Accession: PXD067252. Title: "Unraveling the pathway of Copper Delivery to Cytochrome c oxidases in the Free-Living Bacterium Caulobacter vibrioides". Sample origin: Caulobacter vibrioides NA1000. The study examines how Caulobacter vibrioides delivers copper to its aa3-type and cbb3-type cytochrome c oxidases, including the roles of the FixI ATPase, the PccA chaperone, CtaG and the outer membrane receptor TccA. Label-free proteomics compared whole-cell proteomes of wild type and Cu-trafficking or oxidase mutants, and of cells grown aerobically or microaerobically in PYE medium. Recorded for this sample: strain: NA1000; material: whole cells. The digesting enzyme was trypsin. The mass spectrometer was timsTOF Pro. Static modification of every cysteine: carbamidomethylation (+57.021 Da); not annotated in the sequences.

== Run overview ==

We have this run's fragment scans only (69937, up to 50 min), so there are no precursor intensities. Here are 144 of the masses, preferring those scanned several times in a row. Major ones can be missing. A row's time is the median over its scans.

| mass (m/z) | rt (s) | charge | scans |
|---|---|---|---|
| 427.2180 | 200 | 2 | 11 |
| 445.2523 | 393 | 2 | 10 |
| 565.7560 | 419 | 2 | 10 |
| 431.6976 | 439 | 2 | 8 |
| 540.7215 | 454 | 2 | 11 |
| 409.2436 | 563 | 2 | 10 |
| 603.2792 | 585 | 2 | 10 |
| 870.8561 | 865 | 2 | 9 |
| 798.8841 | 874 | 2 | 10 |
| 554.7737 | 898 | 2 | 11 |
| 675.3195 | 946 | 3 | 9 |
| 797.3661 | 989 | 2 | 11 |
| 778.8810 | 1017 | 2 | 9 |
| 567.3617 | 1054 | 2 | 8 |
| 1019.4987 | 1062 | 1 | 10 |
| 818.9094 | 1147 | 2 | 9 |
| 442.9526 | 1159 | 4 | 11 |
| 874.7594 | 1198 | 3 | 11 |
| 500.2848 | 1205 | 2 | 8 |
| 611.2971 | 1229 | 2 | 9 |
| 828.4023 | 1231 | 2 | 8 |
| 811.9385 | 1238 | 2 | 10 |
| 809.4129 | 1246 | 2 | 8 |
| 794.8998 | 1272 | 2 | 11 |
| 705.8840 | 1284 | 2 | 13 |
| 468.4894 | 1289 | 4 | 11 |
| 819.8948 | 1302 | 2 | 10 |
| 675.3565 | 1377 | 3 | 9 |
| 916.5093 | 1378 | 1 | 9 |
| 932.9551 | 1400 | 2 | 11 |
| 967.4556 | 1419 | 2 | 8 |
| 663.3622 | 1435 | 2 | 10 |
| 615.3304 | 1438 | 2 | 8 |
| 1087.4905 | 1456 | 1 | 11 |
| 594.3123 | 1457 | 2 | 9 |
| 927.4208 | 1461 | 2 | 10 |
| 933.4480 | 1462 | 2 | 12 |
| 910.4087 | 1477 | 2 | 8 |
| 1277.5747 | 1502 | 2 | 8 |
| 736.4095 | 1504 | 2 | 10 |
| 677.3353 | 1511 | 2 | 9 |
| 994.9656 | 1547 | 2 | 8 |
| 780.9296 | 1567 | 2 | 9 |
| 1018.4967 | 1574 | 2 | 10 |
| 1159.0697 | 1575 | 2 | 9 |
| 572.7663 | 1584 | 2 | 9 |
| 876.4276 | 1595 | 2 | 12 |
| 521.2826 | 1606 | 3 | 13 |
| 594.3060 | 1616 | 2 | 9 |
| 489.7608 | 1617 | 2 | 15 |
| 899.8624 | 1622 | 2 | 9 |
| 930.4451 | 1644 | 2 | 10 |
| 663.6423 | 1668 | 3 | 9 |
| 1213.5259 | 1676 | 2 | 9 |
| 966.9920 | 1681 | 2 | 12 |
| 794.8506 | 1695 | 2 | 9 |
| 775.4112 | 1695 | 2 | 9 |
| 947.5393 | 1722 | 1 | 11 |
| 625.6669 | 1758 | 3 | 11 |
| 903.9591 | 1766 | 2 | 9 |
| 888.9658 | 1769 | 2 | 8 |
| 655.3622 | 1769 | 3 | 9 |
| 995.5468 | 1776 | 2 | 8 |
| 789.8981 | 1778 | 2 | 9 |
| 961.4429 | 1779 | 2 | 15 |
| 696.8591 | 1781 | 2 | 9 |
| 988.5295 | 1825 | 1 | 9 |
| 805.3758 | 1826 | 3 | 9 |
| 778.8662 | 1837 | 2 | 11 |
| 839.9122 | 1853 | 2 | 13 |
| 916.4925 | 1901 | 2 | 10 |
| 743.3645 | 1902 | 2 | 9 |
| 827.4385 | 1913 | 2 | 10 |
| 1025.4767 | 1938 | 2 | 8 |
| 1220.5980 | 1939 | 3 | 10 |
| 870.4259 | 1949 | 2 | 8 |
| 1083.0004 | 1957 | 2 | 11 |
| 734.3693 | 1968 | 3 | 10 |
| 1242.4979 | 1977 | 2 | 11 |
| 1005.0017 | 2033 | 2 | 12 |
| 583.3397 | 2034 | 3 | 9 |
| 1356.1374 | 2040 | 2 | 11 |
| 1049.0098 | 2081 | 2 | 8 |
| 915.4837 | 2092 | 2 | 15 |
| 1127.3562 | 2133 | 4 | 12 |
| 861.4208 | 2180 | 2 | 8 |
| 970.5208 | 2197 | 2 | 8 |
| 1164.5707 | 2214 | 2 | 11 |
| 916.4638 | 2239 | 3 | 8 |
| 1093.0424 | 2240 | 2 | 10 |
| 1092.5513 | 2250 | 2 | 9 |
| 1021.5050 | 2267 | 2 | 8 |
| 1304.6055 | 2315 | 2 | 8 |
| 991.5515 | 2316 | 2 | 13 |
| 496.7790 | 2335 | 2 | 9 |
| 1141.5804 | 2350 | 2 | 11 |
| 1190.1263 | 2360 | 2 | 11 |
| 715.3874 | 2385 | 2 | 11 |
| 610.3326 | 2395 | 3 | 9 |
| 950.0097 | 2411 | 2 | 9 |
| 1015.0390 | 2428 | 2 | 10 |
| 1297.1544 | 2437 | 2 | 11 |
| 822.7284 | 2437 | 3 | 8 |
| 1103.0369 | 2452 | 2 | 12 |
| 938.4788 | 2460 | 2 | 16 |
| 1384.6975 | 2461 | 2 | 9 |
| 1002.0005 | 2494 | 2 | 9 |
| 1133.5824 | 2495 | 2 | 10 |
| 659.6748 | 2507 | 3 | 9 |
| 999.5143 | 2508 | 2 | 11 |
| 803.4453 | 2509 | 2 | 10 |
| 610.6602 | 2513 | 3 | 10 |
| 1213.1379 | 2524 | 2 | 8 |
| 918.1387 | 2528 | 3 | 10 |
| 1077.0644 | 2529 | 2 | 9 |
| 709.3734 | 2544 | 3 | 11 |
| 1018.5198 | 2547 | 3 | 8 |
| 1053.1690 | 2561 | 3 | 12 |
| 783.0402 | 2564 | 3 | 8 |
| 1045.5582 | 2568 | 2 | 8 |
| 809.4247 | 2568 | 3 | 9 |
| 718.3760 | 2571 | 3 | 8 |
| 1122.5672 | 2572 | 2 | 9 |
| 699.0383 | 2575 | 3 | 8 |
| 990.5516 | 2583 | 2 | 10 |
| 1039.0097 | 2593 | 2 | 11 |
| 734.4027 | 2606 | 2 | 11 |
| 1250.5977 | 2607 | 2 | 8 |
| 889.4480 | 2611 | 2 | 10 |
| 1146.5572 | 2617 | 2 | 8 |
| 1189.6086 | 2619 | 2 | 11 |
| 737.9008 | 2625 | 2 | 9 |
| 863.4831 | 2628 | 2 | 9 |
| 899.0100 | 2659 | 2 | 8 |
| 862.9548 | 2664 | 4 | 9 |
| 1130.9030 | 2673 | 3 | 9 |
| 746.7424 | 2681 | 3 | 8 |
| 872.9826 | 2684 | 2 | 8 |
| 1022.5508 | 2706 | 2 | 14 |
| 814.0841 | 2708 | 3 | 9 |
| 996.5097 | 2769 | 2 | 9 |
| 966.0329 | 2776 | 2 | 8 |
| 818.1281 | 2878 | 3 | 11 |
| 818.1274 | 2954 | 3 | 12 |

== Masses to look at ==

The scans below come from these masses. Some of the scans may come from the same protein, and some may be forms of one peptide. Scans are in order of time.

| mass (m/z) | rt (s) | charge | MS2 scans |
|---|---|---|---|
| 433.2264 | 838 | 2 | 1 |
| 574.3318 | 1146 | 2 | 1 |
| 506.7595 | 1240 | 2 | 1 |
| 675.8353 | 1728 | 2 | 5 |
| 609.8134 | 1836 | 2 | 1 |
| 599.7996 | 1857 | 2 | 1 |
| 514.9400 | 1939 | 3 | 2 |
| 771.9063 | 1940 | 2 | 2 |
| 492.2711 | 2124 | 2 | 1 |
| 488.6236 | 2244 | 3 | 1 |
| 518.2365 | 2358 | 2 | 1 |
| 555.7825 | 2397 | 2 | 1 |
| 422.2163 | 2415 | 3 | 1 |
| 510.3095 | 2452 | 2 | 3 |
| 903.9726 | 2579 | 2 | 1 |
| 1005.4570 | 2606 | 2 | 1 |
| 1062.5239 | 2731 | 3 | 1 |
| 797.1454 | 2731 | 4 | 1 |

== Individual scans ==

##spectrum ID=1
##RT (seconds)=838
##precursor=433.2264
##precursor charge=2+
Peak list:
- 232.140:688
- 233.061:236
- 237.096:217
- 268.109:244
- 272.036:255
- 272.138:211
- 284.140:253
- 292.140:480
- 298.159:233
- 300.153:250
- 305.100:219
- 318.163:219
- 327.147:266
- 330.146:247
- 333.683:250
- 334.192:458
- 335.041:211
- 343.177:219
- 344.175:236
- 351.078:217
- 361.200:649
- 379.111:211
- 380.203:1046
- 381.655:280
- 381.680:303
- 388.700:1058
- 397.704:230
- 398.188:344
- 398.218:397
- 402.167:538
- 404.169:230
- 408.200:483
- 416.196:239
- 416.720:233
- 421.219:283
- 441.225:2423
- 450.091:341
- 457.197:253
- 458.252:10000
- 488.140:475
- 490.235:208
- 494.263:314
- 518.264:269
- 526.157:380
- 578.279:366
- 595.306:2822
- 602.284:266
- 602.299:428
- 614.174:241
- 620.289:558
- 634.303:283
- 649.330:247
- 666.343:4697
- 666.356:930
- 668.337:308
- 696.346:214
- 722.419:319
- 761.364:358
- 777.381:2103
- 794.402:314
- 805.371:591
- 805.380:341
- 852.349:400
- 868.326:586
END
Sequence: AQAHPWR
Reliability: confident
Next best: none found
Interpreted peaks: [(284.140, "int. PW"), (298.159, "y4++"), (333.683, "y5++"), (344.175, "y2-NH3"), (361.200, "y2"), (380.203, "a4"), (397.704, "y6++"), (408.200, "b4"), (441.225, "y3-NH3"), (458.252, "y3"), (578.279, "y4-NH3"), (595.306, "y4"), (649.330, "y5-NH3"), (666.343, "y5"), (777.381, "y6-NH3"), (794.402, "y6")]

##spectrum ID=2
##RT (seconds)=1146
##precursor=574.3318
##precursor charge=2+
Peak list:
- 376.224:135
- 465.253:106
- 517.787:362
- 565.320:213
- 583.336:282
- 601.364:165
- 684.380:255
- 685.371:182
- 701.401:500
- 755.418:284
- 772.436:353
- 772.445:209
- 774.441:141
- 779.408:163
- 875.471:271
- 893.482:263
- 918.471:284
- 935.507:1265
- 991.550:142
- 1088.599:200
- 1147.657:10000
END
Sequence: LVYATTARPR
Reliability: probable
Next best: none found
Interpreted peaks: [(376.224, "b3"), (517.787, "y9++"), (565.320, "prec-H2O++"), (583.336, "y5-NH3"), (684.380, "y6-NH3"), (701.401, "y6"), (755.418, "y7-NH3"), (772.445, "y7"), (918.471, "y8-NH3"), (935.507, "y8"), (1147.657, "prec")]

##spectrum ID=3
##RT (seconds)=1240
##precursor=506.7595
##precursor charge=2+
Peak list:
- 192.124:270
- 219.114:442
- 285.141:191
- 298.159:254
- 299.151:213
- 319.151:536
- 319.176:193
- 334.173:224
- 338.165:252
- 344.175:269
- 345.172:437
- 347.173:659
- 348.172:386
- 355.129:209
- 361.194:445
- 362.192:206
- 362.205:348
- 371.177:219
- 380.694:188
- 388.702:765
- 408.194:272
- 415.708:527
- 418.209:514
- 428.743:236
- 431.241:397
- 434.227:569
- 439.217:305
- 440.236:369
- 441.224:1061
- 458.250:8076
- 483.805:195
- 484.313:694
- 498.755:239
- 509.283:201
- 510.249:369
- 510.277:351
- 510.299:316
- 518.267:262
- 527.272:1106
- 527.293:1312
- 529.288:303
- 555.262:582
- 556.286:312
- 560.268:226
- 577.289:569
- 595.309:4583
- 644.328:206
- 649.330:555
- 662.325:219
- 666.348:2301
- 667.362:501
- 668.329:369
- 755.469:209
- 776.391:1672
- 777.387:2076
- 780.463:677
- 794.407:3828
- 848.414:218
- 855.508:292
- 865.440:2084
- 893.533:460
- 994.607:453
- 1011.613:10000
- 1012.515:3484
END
Relative to scan 1, the neutral mass is about 147.07 Da heavier. The peaks in common include that scan's y2, y3, y4, y4++, y5 and y6. Shifted by that mass: that scan's b4 to 555.262 (b5 here).
Sequence: FAQAHPWR
Reliability: confident
Next best: none found
Interpreted peaks: [(219.114, "b2"), (298.159, "y4++"), (319.176, "a3"), (344.175, "y2-NH3"), (347.173, "b3"), (361.194, "y2"), (418.209, "b4"), (441.224, "y3-NH3"), (458.250, "y3"), (527.272, "a5"), (555.262, "b5"), (595.309, "y4"), (649.330, "y5-NH3"), (666.348, "y5"), (777.387, "y6-NH3"), (794.407, "y6"), (848.414, "y7-NH3"), (865.440, "y7"), (1012.515, "prec")]

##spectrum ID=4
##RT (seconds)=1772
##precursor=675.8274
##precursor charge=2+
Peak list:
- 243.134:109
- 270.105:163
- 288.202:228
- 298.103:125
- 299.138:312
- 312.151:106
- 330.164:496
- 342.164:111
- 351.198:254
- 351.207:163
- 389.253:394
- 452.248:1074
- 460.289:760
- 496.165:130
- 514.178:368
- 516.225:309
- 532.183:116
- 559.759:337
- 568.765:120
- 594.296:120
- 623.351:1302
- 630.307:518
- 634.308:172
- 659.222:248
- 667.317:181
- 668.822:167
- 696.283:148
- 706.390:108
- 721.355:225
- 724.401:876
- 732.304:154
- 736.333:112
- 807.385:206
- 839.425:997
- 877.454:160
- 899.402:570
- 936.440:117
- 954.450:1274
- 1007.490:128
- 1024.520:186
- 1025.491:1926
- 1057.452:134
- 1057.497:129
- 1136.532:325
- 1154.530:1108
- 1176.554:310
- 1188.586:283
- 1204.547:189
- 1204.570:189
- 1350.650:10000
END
Sequence: YYFRPGDTGFK
Reliability: probable
Next best: none found
Interpreted peaks: [(299.138, "a2"), (351.207, "y3"), (452.248, "y4"), (594.296, "y10++"), (630.307, "b4"), (667.317, "prec-NH3++"), (721.355, "y7"), (877.454, "y8"), (899.402, "b7"), (1007.490, "y9-NH3"), (1024.520, "y9"), (1176.554, "a10"), (1204.547, "b10"), (1350.650, "prec")]

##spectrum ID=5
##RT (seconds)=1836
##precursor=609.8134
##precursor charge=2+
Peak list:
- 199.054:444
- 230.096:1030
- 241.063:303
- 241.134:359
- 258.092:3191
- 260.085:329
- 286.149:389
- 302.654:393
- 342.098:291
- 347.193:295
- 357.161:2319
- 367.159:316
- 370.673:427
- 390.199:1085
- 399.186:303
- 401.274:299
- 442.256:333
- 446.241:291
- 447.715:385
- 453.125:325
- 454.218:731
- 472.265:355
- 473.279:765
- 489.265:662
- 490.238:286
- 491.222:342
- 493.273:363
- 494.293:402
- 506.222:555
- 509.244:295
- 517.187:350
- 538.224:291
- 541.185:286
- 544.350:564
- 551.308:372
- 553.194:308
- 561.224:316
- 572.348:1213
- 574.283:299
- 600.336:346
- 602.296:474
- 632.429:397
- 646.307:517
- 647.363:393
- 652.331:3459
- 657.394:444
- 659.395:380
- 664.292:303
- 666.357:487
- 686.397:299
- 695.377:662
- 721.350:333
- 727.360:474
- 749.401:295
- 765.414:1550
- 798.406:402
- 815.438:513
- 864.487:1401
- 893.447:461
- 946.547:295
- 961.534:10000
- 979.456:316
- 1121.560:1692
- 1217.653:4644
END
Sequence: PCPVIYVNEK
Reliability: confident
Next best: none found
Interpreted peaks: [(230.096, "a2"), (258.092, "b2"), (357.161, "int. CPV"), (390.199, "y3"), (454.218, "b4"), (472.265, "y8-H2O++"), (473.279, "int. PVIY"), (489.265, "y4"), (506.222, "int. YVNE"), (572.348, "int. PVIYV"), (652.331, "y5"), (765.414, "y6"), (864.487, "y7"), (961.534, "y8"), (1121.560, "y9")]

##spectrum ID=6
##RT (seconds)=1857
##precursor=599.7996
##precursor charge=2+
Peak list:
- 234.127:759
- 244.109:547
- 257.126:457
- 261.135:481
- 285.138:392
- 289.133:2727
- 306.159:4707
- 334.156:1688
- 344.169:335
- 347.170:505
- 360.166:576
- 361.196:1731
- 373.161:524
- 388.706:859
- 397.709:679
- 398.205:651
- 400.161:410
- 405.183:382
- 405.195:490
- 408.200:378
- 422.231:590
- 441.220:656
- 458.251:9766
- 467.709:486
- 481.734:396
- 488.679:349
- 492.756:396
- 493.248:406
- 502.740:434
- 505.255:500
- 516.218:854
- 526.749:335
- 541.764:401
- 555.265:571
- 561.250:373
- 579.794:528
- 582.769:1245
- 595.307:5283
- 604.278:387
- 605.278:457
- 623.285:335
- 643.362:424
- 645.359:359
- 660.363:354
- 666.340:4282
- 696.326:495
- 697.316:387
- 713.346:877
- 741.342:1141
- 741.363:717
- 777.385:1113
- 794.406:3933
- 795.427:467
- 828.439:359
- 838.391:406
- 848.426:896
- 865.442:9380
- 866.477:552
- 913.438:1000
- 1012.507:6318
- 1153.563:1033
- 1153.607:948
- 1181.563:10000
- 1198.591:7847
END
Compared with scan 3, the neutral mass is about 186.08 Da heavier. The peaks in common include scan 3's y2, y3, y4, y5, y6 and y7. Moved by the same mass: scan 3's b2 to 405.195 (b3 here), b4 to 604.278 (b5 here), b5 to 741.342 (b6 here).
Sequence: WFAQAHPWR
Reliability: confident
Next best: none found
Interpreted peaks: [(306.159, "a2"), (334.156, "b2"), (344.169, "y2-NH3"), (347.170, "int. FAQ"), (361.196, "y2"), (397.709, "y6++"), (405.195, "b3"), (408.200, "int. AQAH"), (441.220, "y3-NH3"), (458.251, "y3"), (516.218, "b4-NH3"), (595.307, "y4"), (604.278, "b5"), (666.340, "y5"), (713.346, "a6"), (741.342, "b6"), (777.385, "y6-NH3"), (794.406, "y6"), (838.391, "b7"), (848.426, "y7-NH3"), (865.442, "y7"), (1012.507, "y8"), (1198.591, "prec")]

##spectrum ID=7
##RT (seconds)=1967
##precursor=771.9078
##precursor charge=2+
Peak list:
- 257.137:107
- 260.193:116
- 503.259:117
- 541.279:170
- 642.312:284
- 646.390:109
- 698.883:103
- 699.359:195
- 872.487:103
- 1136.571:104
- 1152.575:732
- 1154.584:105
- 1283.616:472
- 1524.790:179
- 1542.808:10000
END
Sequence: FHTERPEALAMLK
Reliability: probable
Next best: none found
Interpreted peaks: [(257.137, "a2"), (260.193, "y2"), (541.279, "b9++"), (642.312, "b11++"), (646.390, "y6"), (872.487, "y8"), (1152.575, "b10"), (1283.616, "b11"), (1542.808, "prec")]

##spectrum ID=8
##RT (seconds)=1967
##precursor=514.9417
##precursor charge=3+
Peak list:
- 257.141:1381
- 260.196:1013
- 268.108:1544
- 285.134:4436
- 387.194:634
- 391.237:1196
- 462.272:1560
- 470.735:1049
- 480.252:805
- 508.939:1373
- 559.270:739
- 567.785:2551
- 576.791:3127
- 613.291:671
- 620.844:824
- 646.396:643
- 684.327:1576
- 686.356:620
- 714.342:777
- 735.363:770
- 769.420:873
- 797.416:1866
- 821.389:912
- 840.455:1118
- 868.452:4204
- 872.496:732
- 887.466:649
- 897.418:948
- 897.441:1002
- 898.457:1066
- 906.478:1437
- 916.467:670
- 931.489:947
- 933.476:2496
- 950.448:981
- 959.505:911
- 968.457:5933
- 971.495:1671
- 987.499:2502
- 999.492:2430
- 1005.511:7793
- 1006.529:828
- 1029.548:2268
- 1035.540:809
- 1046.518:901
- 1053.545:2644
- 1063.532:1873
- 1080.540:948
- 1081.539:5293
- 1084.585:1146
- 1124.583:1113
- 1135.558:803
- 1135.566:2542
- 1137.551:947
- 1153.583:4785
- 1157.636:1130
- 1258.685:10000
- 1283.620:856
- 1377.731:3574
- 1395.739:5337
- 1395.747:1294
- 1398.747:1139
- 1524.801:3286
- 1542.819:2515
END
The same neutral mass as scan 7, in a different charge state and at about the same time. Recurring here: scan 7's b11, y2, y6 and y8.
Sequence: FHTERPEALAMLK
Reliability: confident
Next best: none found
Interpreted peaks: [(257.141, "a2"), (260.196, "y2"), (285.134, "b2"), (391.237, "y3"), (462.272, "y4"), (508.939, "prec-H2O+++"), (567.785, "b10-H2O++"), (576.791, "b10++"), (620.844, "y11-H2O++"), (646.396, "y6"), (872.496, "y8"), (897.418, "b7"), (950.448, "b8-H2O"), (968.457, "b8"), (1053.545, "a9"), (1063.532, "b9-H2O"), (1081.539, "b9"), (1135.558, "b10-NH3"), (1157.636, "y10"), (1258.685, "y11"), (1283.620, "b11"), (1377.731, "y12-H2O"), (1395.739, "y12")]

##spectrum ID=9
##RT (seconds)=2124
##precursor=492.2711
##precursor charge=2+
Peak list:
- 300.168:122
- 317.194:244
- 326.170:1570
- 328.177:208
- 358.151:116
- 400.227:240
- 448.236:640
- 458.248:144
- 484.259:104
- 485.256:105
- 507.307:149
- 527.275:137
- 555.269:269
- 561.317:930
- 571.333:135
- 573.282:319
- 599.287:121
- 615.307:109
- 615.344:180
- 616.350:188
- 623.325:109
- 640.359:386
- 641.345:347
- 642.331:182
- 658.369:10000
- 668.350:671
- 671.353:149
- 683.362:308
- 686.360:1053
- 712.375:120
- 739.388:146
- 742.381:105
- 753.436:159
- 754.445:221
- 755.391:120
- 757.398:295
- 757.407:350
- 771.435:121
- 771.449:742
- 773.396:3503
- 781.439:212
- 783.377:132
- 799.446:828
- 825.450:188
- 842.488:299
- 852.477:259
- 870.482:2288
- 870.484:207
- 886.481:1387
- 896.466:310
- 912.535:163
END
Sequence: PLDPLMAAR
Reliability: confident
Next best: none found
Interpreted peaks: [(300.168, "y3-NH3"), (317.194, "y3"), (326.170, "b3"), (448.236, "y4"), (484.259, "int. PLMAA"), (561.317, "y5"), (641.345, "y6-NH3"), (658.369, "y6"), (755.391, "y7-H2O"), (773.396, "y7"), (886.481, "y8")]

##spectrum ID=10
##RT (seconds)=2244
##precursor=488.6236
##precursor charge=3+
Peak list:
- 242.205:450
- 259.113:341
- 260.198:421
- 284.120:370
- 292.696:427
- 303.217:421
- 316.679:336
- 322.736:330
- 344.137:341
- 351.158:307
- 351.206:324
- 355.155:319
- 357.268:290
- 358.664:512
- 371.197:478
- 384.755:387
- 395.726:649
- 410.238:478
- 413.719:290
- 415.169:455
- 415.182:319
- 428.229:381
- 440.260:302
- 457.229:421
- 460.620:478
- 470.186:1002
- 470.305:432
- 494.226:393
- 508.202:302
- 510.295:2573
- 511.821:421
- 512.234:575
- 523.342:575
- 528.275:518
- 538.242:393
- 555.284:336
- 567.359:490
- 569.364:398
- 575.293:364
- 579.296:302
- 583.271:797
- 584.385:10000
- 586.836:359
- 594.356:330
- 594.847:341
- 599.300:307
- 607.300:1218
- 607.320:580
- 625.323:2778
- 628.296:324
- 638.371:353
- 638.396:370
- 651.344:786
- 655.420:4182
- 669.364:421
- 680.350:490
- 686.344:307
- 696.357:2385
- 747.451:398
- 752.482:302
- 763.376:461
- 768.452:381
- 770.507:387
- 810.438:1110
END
Sequence: PALLDDAIAPALKR
Reliability: probable
Next best: none found
Interpreted peaks: [(292.696, "y5++"), (303.217, "y2"), (384.755, "y7++"), (415.182, "int. LDDA"), (457.229, "int. LLDD"), (470.305, "y4-NH3"), (510.295, "b5"), (567.359, "y5-NH3"), (584.385, "y5"), (607.300, "b6-H2O"), (625.323, "b6"), (638.396, "y6-NH3"), (655.420, "y6"), (696.357, "b7")]

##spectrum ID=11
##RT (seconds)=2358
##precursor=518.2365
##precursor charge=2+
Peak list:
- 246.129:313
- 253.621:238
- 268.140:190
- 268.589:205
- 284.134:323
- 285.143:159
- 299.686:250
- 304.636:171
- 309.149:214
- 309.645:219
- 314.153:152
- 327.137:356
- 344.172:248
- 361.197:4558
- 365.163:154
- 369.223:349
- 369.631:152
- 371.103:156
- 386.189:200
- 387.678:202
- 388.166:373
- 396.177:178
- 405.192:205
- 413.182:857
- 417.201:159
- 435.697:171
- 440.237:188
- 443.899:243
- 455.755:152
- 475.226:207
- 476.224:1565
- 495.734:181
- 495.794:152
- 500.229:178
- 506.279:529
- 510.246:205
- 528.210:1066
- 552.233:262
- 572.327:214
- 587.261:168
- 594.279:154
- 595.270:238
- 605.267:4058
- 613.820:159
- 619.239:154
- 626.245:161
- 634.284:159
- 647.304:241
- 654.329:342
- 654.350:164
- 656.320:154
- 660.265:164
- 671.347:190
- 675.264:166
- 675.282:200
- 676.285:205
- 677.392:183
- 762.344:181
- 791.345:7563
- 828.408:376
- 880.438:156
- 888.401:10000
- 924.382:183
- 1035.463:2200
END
Sequence: FPWEDWR
Reliability: confident
Next best: none found
Interpreted peaks: [(344.172, "y2-NH3"), (361.197, "y2"), (396.177, "y5++"), (413.182, "int. PWE"), (435.697, "y6-H2O++"), (476.224, "y3"), (528.210, "int. PWED"), (587.261, "y4-H2O"), (605.267, "y4"), (675.282, "b5"), (791.345, "y5"), (888.401, "y6"), (1035.463, "prec")]

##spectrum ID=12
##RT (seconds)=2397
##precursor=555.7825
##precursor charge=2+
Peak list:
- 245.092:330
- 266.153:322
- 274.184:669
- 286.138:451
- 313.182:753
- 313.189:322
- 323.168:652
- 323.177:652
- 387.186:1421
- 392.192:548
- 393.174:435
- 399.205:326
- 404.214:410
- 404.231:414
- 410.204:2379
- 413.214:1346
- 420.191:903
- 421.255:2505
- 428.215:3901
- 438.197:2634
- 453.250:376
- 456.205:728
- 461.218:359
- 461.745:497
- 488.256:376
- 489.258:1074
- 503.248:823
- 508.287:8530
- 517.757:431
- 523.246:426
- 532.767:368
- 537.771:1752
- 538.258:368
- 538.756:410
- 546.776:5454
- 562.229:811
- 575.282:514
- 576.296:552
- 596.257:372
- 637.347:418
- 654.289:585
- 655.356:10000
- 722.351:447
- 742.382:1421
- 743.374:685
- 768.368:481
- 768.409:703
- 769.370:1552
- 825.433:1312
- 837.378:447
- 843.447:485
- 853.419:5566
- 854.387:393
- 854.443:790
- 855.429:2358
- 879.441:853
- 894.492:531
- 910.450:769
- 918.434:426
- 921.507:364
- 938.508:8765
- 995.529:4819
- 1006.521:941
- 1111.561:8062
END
Sequence: DGLT(-h2o)SFSFVR
Reliability: likely
Next best: DGLTS(-h2o)FSFVR (unlikely)
The fragments leave the site open.
Interpreted peaks, taking the likeliest candidate: [(274.184, "y2"), (286.138, "b3"), (404.214, "y7-H2O++"), (404.231, "y3-NH3"), (413.214, "y7++"), (421.255, "y3"), (428.215, "a5"), (438.197, "b5-H2O"), (456.205, "b5"), (489.258, "y9-H2O++"), (508.287, "y4"), (546.776, "prec-H2O++"), (637.347, "y5-H2O"), (655.356, "y5"), (742.382, "y6"), (825.433, "y7"), (837.378, "b8"), (918.434, "b9-H2O"), (938.508, "y8"), (995.529, "y9")]

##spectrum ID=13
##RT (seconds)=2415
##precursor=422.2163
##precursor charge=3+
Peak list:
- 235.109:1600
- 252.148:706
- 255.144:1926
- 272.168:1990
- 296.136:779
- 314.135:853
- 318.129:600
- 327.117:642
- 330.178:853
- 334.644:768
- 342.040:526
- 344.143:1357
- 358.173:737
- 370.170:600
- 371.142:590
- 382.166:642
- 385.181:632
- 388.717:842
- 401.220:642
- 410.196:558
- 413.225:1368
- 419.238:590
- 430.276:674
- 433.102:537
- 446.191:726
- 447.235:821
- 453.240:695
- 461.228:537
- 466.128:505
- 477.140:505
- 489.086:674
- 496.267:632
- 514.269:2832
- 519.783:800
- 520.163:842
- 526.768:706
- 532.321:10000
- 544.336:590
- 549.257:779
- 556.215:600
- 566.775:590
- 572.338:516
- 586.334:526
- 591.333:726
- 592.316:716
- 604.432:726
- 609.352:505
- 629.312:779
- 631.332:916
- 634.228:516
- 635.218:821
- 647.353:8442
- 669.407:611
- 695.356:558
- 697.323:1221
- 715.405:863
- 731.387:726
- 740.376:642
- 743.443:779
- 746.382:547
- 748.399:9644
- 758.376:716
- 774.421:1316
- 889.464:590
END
Sequence: FDLDFLTTHR
Reliability: likely
Next best: none found
Interpreted peaks: [(235.109, "a2"), (358.173, "b3-H2O"), (413.225, "y3"), (496.267, "y4-H2O"), (514.269, "y4"), (609.352, "y5-H2O"), (774.421, "y6"), (889.464, "y7")]

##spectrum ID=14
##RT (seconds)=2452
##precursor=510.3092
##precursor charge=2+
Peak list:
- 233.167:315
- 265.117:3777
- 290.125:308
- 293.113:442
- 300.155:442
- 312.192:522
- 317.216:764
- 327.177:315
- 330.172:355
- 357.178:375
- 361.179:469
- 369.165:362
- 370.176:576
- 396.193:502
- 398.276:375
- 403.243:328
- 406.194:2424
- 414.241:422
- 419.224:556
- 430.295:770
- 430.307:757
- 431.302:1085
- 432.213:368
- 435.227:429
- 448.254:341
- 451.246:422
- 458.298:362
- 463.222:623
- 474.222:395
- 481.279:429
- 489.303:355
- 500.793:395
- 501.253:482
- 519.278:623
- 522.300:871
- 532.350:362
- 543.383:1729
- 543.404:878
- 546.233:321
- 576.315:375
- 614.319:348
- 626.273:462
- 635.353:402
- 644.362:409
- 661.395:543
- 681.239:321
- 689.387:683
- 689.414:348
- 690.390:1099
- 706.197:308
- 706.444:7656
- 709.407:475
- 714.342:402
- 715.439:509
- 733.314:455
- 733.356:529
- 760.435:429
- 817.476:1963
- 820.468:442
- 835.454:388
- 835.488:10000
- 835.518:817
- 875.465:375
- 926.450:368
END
Sequence: ALEYLLGLK
Reliability: confident
Next best: none found
Interpreted peaks: [(265.117, "int. EY-CO"), (293.113, "int. EY"), (317.216, "y3"), (406.194, "int. LEY"), (430.307, "y4"), (519.278, "int. LEYL"), (543.383, "y5"), (689.414, "y6-NH3"), (706.444, "y6"), (817.476, "y7-H2O"), (835.488, "y7")]

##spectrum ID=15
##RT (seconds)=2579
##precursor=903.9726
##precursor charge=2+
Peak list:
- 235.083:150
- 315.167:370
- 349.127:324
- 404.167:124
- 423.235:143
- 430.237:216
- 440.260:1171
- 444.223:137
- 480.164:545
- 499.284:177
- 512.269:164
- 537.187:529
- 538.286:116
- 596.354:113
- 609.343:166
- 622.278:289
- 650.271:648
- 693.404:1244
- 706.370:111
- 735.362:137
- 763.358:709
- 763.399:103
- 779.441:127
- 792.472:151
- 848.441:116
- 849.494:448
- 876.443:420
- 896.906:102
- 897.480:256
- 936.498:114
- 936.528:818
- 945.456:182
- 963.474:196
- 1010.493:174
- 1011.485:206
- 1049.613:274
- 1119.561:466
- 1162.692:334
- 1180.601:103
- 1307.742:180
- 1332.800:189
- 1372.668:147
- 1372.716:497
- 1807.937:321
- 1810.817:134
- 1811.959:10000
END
Sequence: SLNLAQAVSINAYEWK
Reliability: probable
Next best: none found
Interpreted peaks: [(315.167, "b3"), (444.223, "y3-H2O"), (499.284, "b5"), (609.343, "b6-H2O"), (779.441, "b8-H2O"), (1010.493, "y8"), (1180.601, "y10")]

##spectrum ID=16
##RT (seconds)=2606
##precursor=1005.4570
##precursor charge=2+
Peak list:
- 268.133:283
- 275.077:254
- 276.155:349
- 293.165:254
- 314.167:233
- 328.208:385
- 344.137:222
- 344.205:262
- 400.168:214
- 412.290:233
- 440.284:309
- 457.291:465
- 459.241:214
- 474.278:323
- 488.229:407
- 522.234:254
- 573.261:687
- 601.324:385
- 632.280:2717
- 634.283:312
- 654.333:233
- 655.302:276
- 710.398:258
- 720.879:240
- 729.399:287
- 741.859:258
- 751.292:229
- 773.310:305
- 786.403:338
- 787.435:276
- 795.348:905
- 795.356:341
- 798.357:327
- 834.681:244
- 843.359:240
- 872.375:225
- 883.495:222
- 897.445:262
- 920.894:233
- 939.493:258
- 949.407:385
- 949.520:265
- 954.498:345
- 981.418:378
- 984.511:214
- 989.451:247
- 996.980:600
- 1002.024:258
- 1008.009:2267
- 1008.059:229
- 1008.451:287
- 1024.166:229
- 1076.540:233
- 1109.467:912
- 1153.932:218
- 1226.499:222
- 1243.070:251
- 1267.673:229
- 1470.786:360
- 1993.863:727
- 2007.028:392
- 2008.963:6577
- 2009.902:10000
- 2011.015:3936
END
Sequence: IGVGICWDQWYPECAR
Reliability: probable
Next best: none found
Interpreted peaks: [(412.290, "a5"), (440.284, "b5"), (632.280, "y5"), (786.403, "b7"), (795.348, "y6"), (981.418, "y7"), (1109.467, "y8"), (2009.902, "prec")]

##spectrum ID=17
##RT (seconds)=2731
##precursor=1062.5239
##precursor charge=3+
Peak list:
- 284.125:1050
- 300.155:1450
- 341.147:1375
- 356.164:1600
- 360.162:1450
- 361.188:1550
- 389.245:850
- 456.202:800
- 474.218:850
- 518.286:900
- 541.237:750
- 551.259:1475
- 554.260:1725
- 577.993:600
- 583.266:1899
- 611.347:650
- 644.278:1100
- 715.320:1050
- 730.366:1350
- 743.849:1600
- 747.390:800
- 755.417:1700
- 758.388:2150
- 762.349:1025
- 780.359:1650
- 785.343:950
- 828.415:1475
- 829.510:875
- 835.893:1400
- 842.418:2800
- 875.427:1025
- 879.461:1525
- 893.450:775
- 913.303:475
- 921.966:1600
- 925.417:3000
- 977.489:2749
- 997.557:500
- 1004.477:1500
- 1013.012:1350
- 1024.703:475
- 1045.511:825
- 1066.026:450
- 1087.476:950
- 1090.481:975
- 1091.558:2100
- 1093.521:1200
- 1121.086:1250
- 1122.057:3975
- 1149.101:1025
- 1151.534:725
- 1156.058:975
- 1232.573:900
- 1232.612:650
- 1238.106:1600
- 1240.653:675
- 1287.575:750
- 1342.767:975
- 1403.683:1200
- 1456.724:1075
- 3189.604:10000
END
Sequence: KFEQNVEEPADQAALLGLYGHLEDELEK
Reliability: probable
Next best: none found
Interpreted peaks: [(284.125, "int. PAD"), (389.245, "y3"), (518.286, "y4"), (551.259, "b9++"), (743.849, "b13++"), (758.388, "y13++"), (762.349, "y6"), (835.893, "b15++"), (875.427, "b7"), (977.489, "b18++"), (1004.477, "b8"), (1091.558, "y20++"), (1156.058, "b21++"), (1232.573, "y10"), (1287.575, "b11")]

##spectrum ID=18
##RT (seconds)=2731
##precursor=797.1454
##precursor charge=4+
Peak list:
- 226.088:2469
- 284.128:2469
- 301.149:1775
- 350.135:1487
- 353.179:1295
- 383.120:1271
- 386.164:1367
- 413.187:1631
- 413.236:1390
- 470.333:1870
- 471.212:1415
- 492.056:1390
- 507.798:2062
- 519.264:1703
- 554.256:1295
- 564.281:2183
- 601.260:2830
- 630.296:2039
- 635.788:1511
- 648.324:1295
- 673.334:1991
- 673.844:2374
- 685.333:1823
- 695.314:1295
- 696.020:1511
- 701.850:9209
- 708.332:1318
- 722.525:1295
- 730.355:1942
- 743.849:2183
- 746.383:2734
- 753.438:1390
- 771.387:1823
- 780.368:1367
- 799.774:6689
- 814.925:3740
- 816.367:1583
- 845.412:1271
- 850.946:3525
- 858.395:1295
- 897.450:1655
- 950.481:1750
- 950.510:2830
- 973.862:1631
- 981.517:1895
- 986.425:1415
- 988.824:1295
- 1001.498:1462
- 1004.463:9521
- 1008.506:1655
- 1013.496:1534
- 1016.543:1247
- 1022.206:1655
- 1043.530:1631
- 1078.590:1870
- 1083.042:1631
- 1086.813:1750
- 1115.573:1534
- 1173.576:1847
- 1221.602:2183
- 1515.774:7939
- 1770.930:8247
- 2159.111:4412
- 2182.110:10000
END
Sequence: KFEQNVEEPADQAALLGLYGHLEDELEK
Reliability: probable
Next best: none found
Interpreted peaks: [(554.256, "int. PADQAA"), (630.296, "b5-NH3"), (635.788, "b11-NH3++"), (673.334, "y11++"), (701.850, "y12++"), (708.332, "b12++"), (743.849, "b13++"), (746.383, "b6"), (814.925, "y14++"), (858.395, "b7-NH3"), (1004.463, "b8"), (1083.042, "y20-NH3++"), (1515.774, "y13"), (1770.930, "y16"), (2182.110, "y20")]

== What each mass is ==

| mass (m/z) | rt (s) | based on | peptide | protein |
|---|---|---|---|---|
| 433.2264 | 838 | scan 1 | AQAHPWR | N-carbamoylputrescine amidase (A0A0H3C689) |
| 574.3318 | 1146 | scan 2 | LVYATTARPR | LasT-family rRNA methylase (A0A0H3CB27) |
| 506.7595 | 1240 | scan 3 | FAQAHPWR | N-carbamoylputrescine amidase (A0A0H3C689) |
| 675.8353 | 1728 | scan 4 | YYFRPGDTGFK | N-carbamoylputrescine amidase (A0A0H3C689) |
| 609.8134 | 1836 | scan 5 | PCPVIYVNEK | hfsL |
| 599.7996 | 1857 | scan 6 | WFAQAHPWR | N-carbamoylputrescine amidase (A0A0H3C689) |
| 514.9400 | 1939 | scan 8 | FHTERPEALAMLK | kynA |
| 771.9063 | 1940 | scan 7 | FHTERPEALAMLK | kynA |
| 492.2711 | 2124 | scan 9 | PLDPLMAAR | Lipoprotein (A0A0H3C9H7) |
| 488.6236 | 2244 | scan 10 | PALLDDAIAPALKR | NrtR DNA-binding winged helix domain-containing protein (A0A0H3C851) |
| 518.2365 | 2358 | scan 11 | FPWEDWR | NrtR DNA-binding winged helix domain-containing protein (A0A0H3C851) |
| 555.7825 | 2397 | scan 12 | DGLT(-h2o)SFSFVR (site uncertain) | Lipoprotein (A0A0H3C9H7) |
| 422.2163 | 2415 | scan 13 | FDLDFLTTHR (uncertain) | N-carbamoylputrescine amidase (A0A0H3C689), if the peptide is right |
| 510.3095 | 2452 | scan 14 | ALEYLLGLK | kynA |
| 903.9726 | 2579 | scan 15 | SLNLAQAVSINAYEWK | LasT-family rRNA methylase (A0A0H3CB27) |
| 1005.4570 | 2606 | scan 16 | IGVGICWDQWYPECAR | N-carbamoylputrescine amidase (A0A0H3C689) |
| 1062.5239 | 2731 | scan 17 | KFEQNVEEPADQAALLGLYGHLEDELEK | LasT-family rRNA methylase (A0A0H3CB27) |
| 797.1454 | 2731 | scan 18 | KFEQNVEEPADQAALLGLYGHLEDELEK | LasT-family rRNA methylase (A0A0H3CB27) |

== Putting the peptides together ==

- Scans 1, 3, 4, 6 and 16: 5 peptides of N-carbamoylputrescine amidase (CCNA_00212, A0A0H3C689). These scans cover residues 59-67, 130-140 and 149-164 of its 292 residues. Scan 13 may belong here too.
- Scans 2, 15, 17 and 18: 3 peptides of LasT-family rRNA methylase (CCNA_02605, A0A0H3CB27). These scans cover residues 82-91, 150-165 and 175-202 of its 263 residues.
- Scans 7, 8 and 14: 2 peptides of Tryptophan 2,3-dioxygenase (kynA, Q9A4E8). These scans cover residues 114-122 and 129-141 of its 263 residues.
- Scans 9 and 12: 2 peptides of Lipoprotein (CCNA_02597, A0A0H3C9H7). These scans cover residues 40-48 and 77-86 of its 126 residues.
- Scans 10 and 11: 2 peptides of NrtR DNA-binding winged helix domain-containing protein (CCNA_01517, A0A0H3C851). These scans cover residues 144-150 and 154-167 of its 342 residues.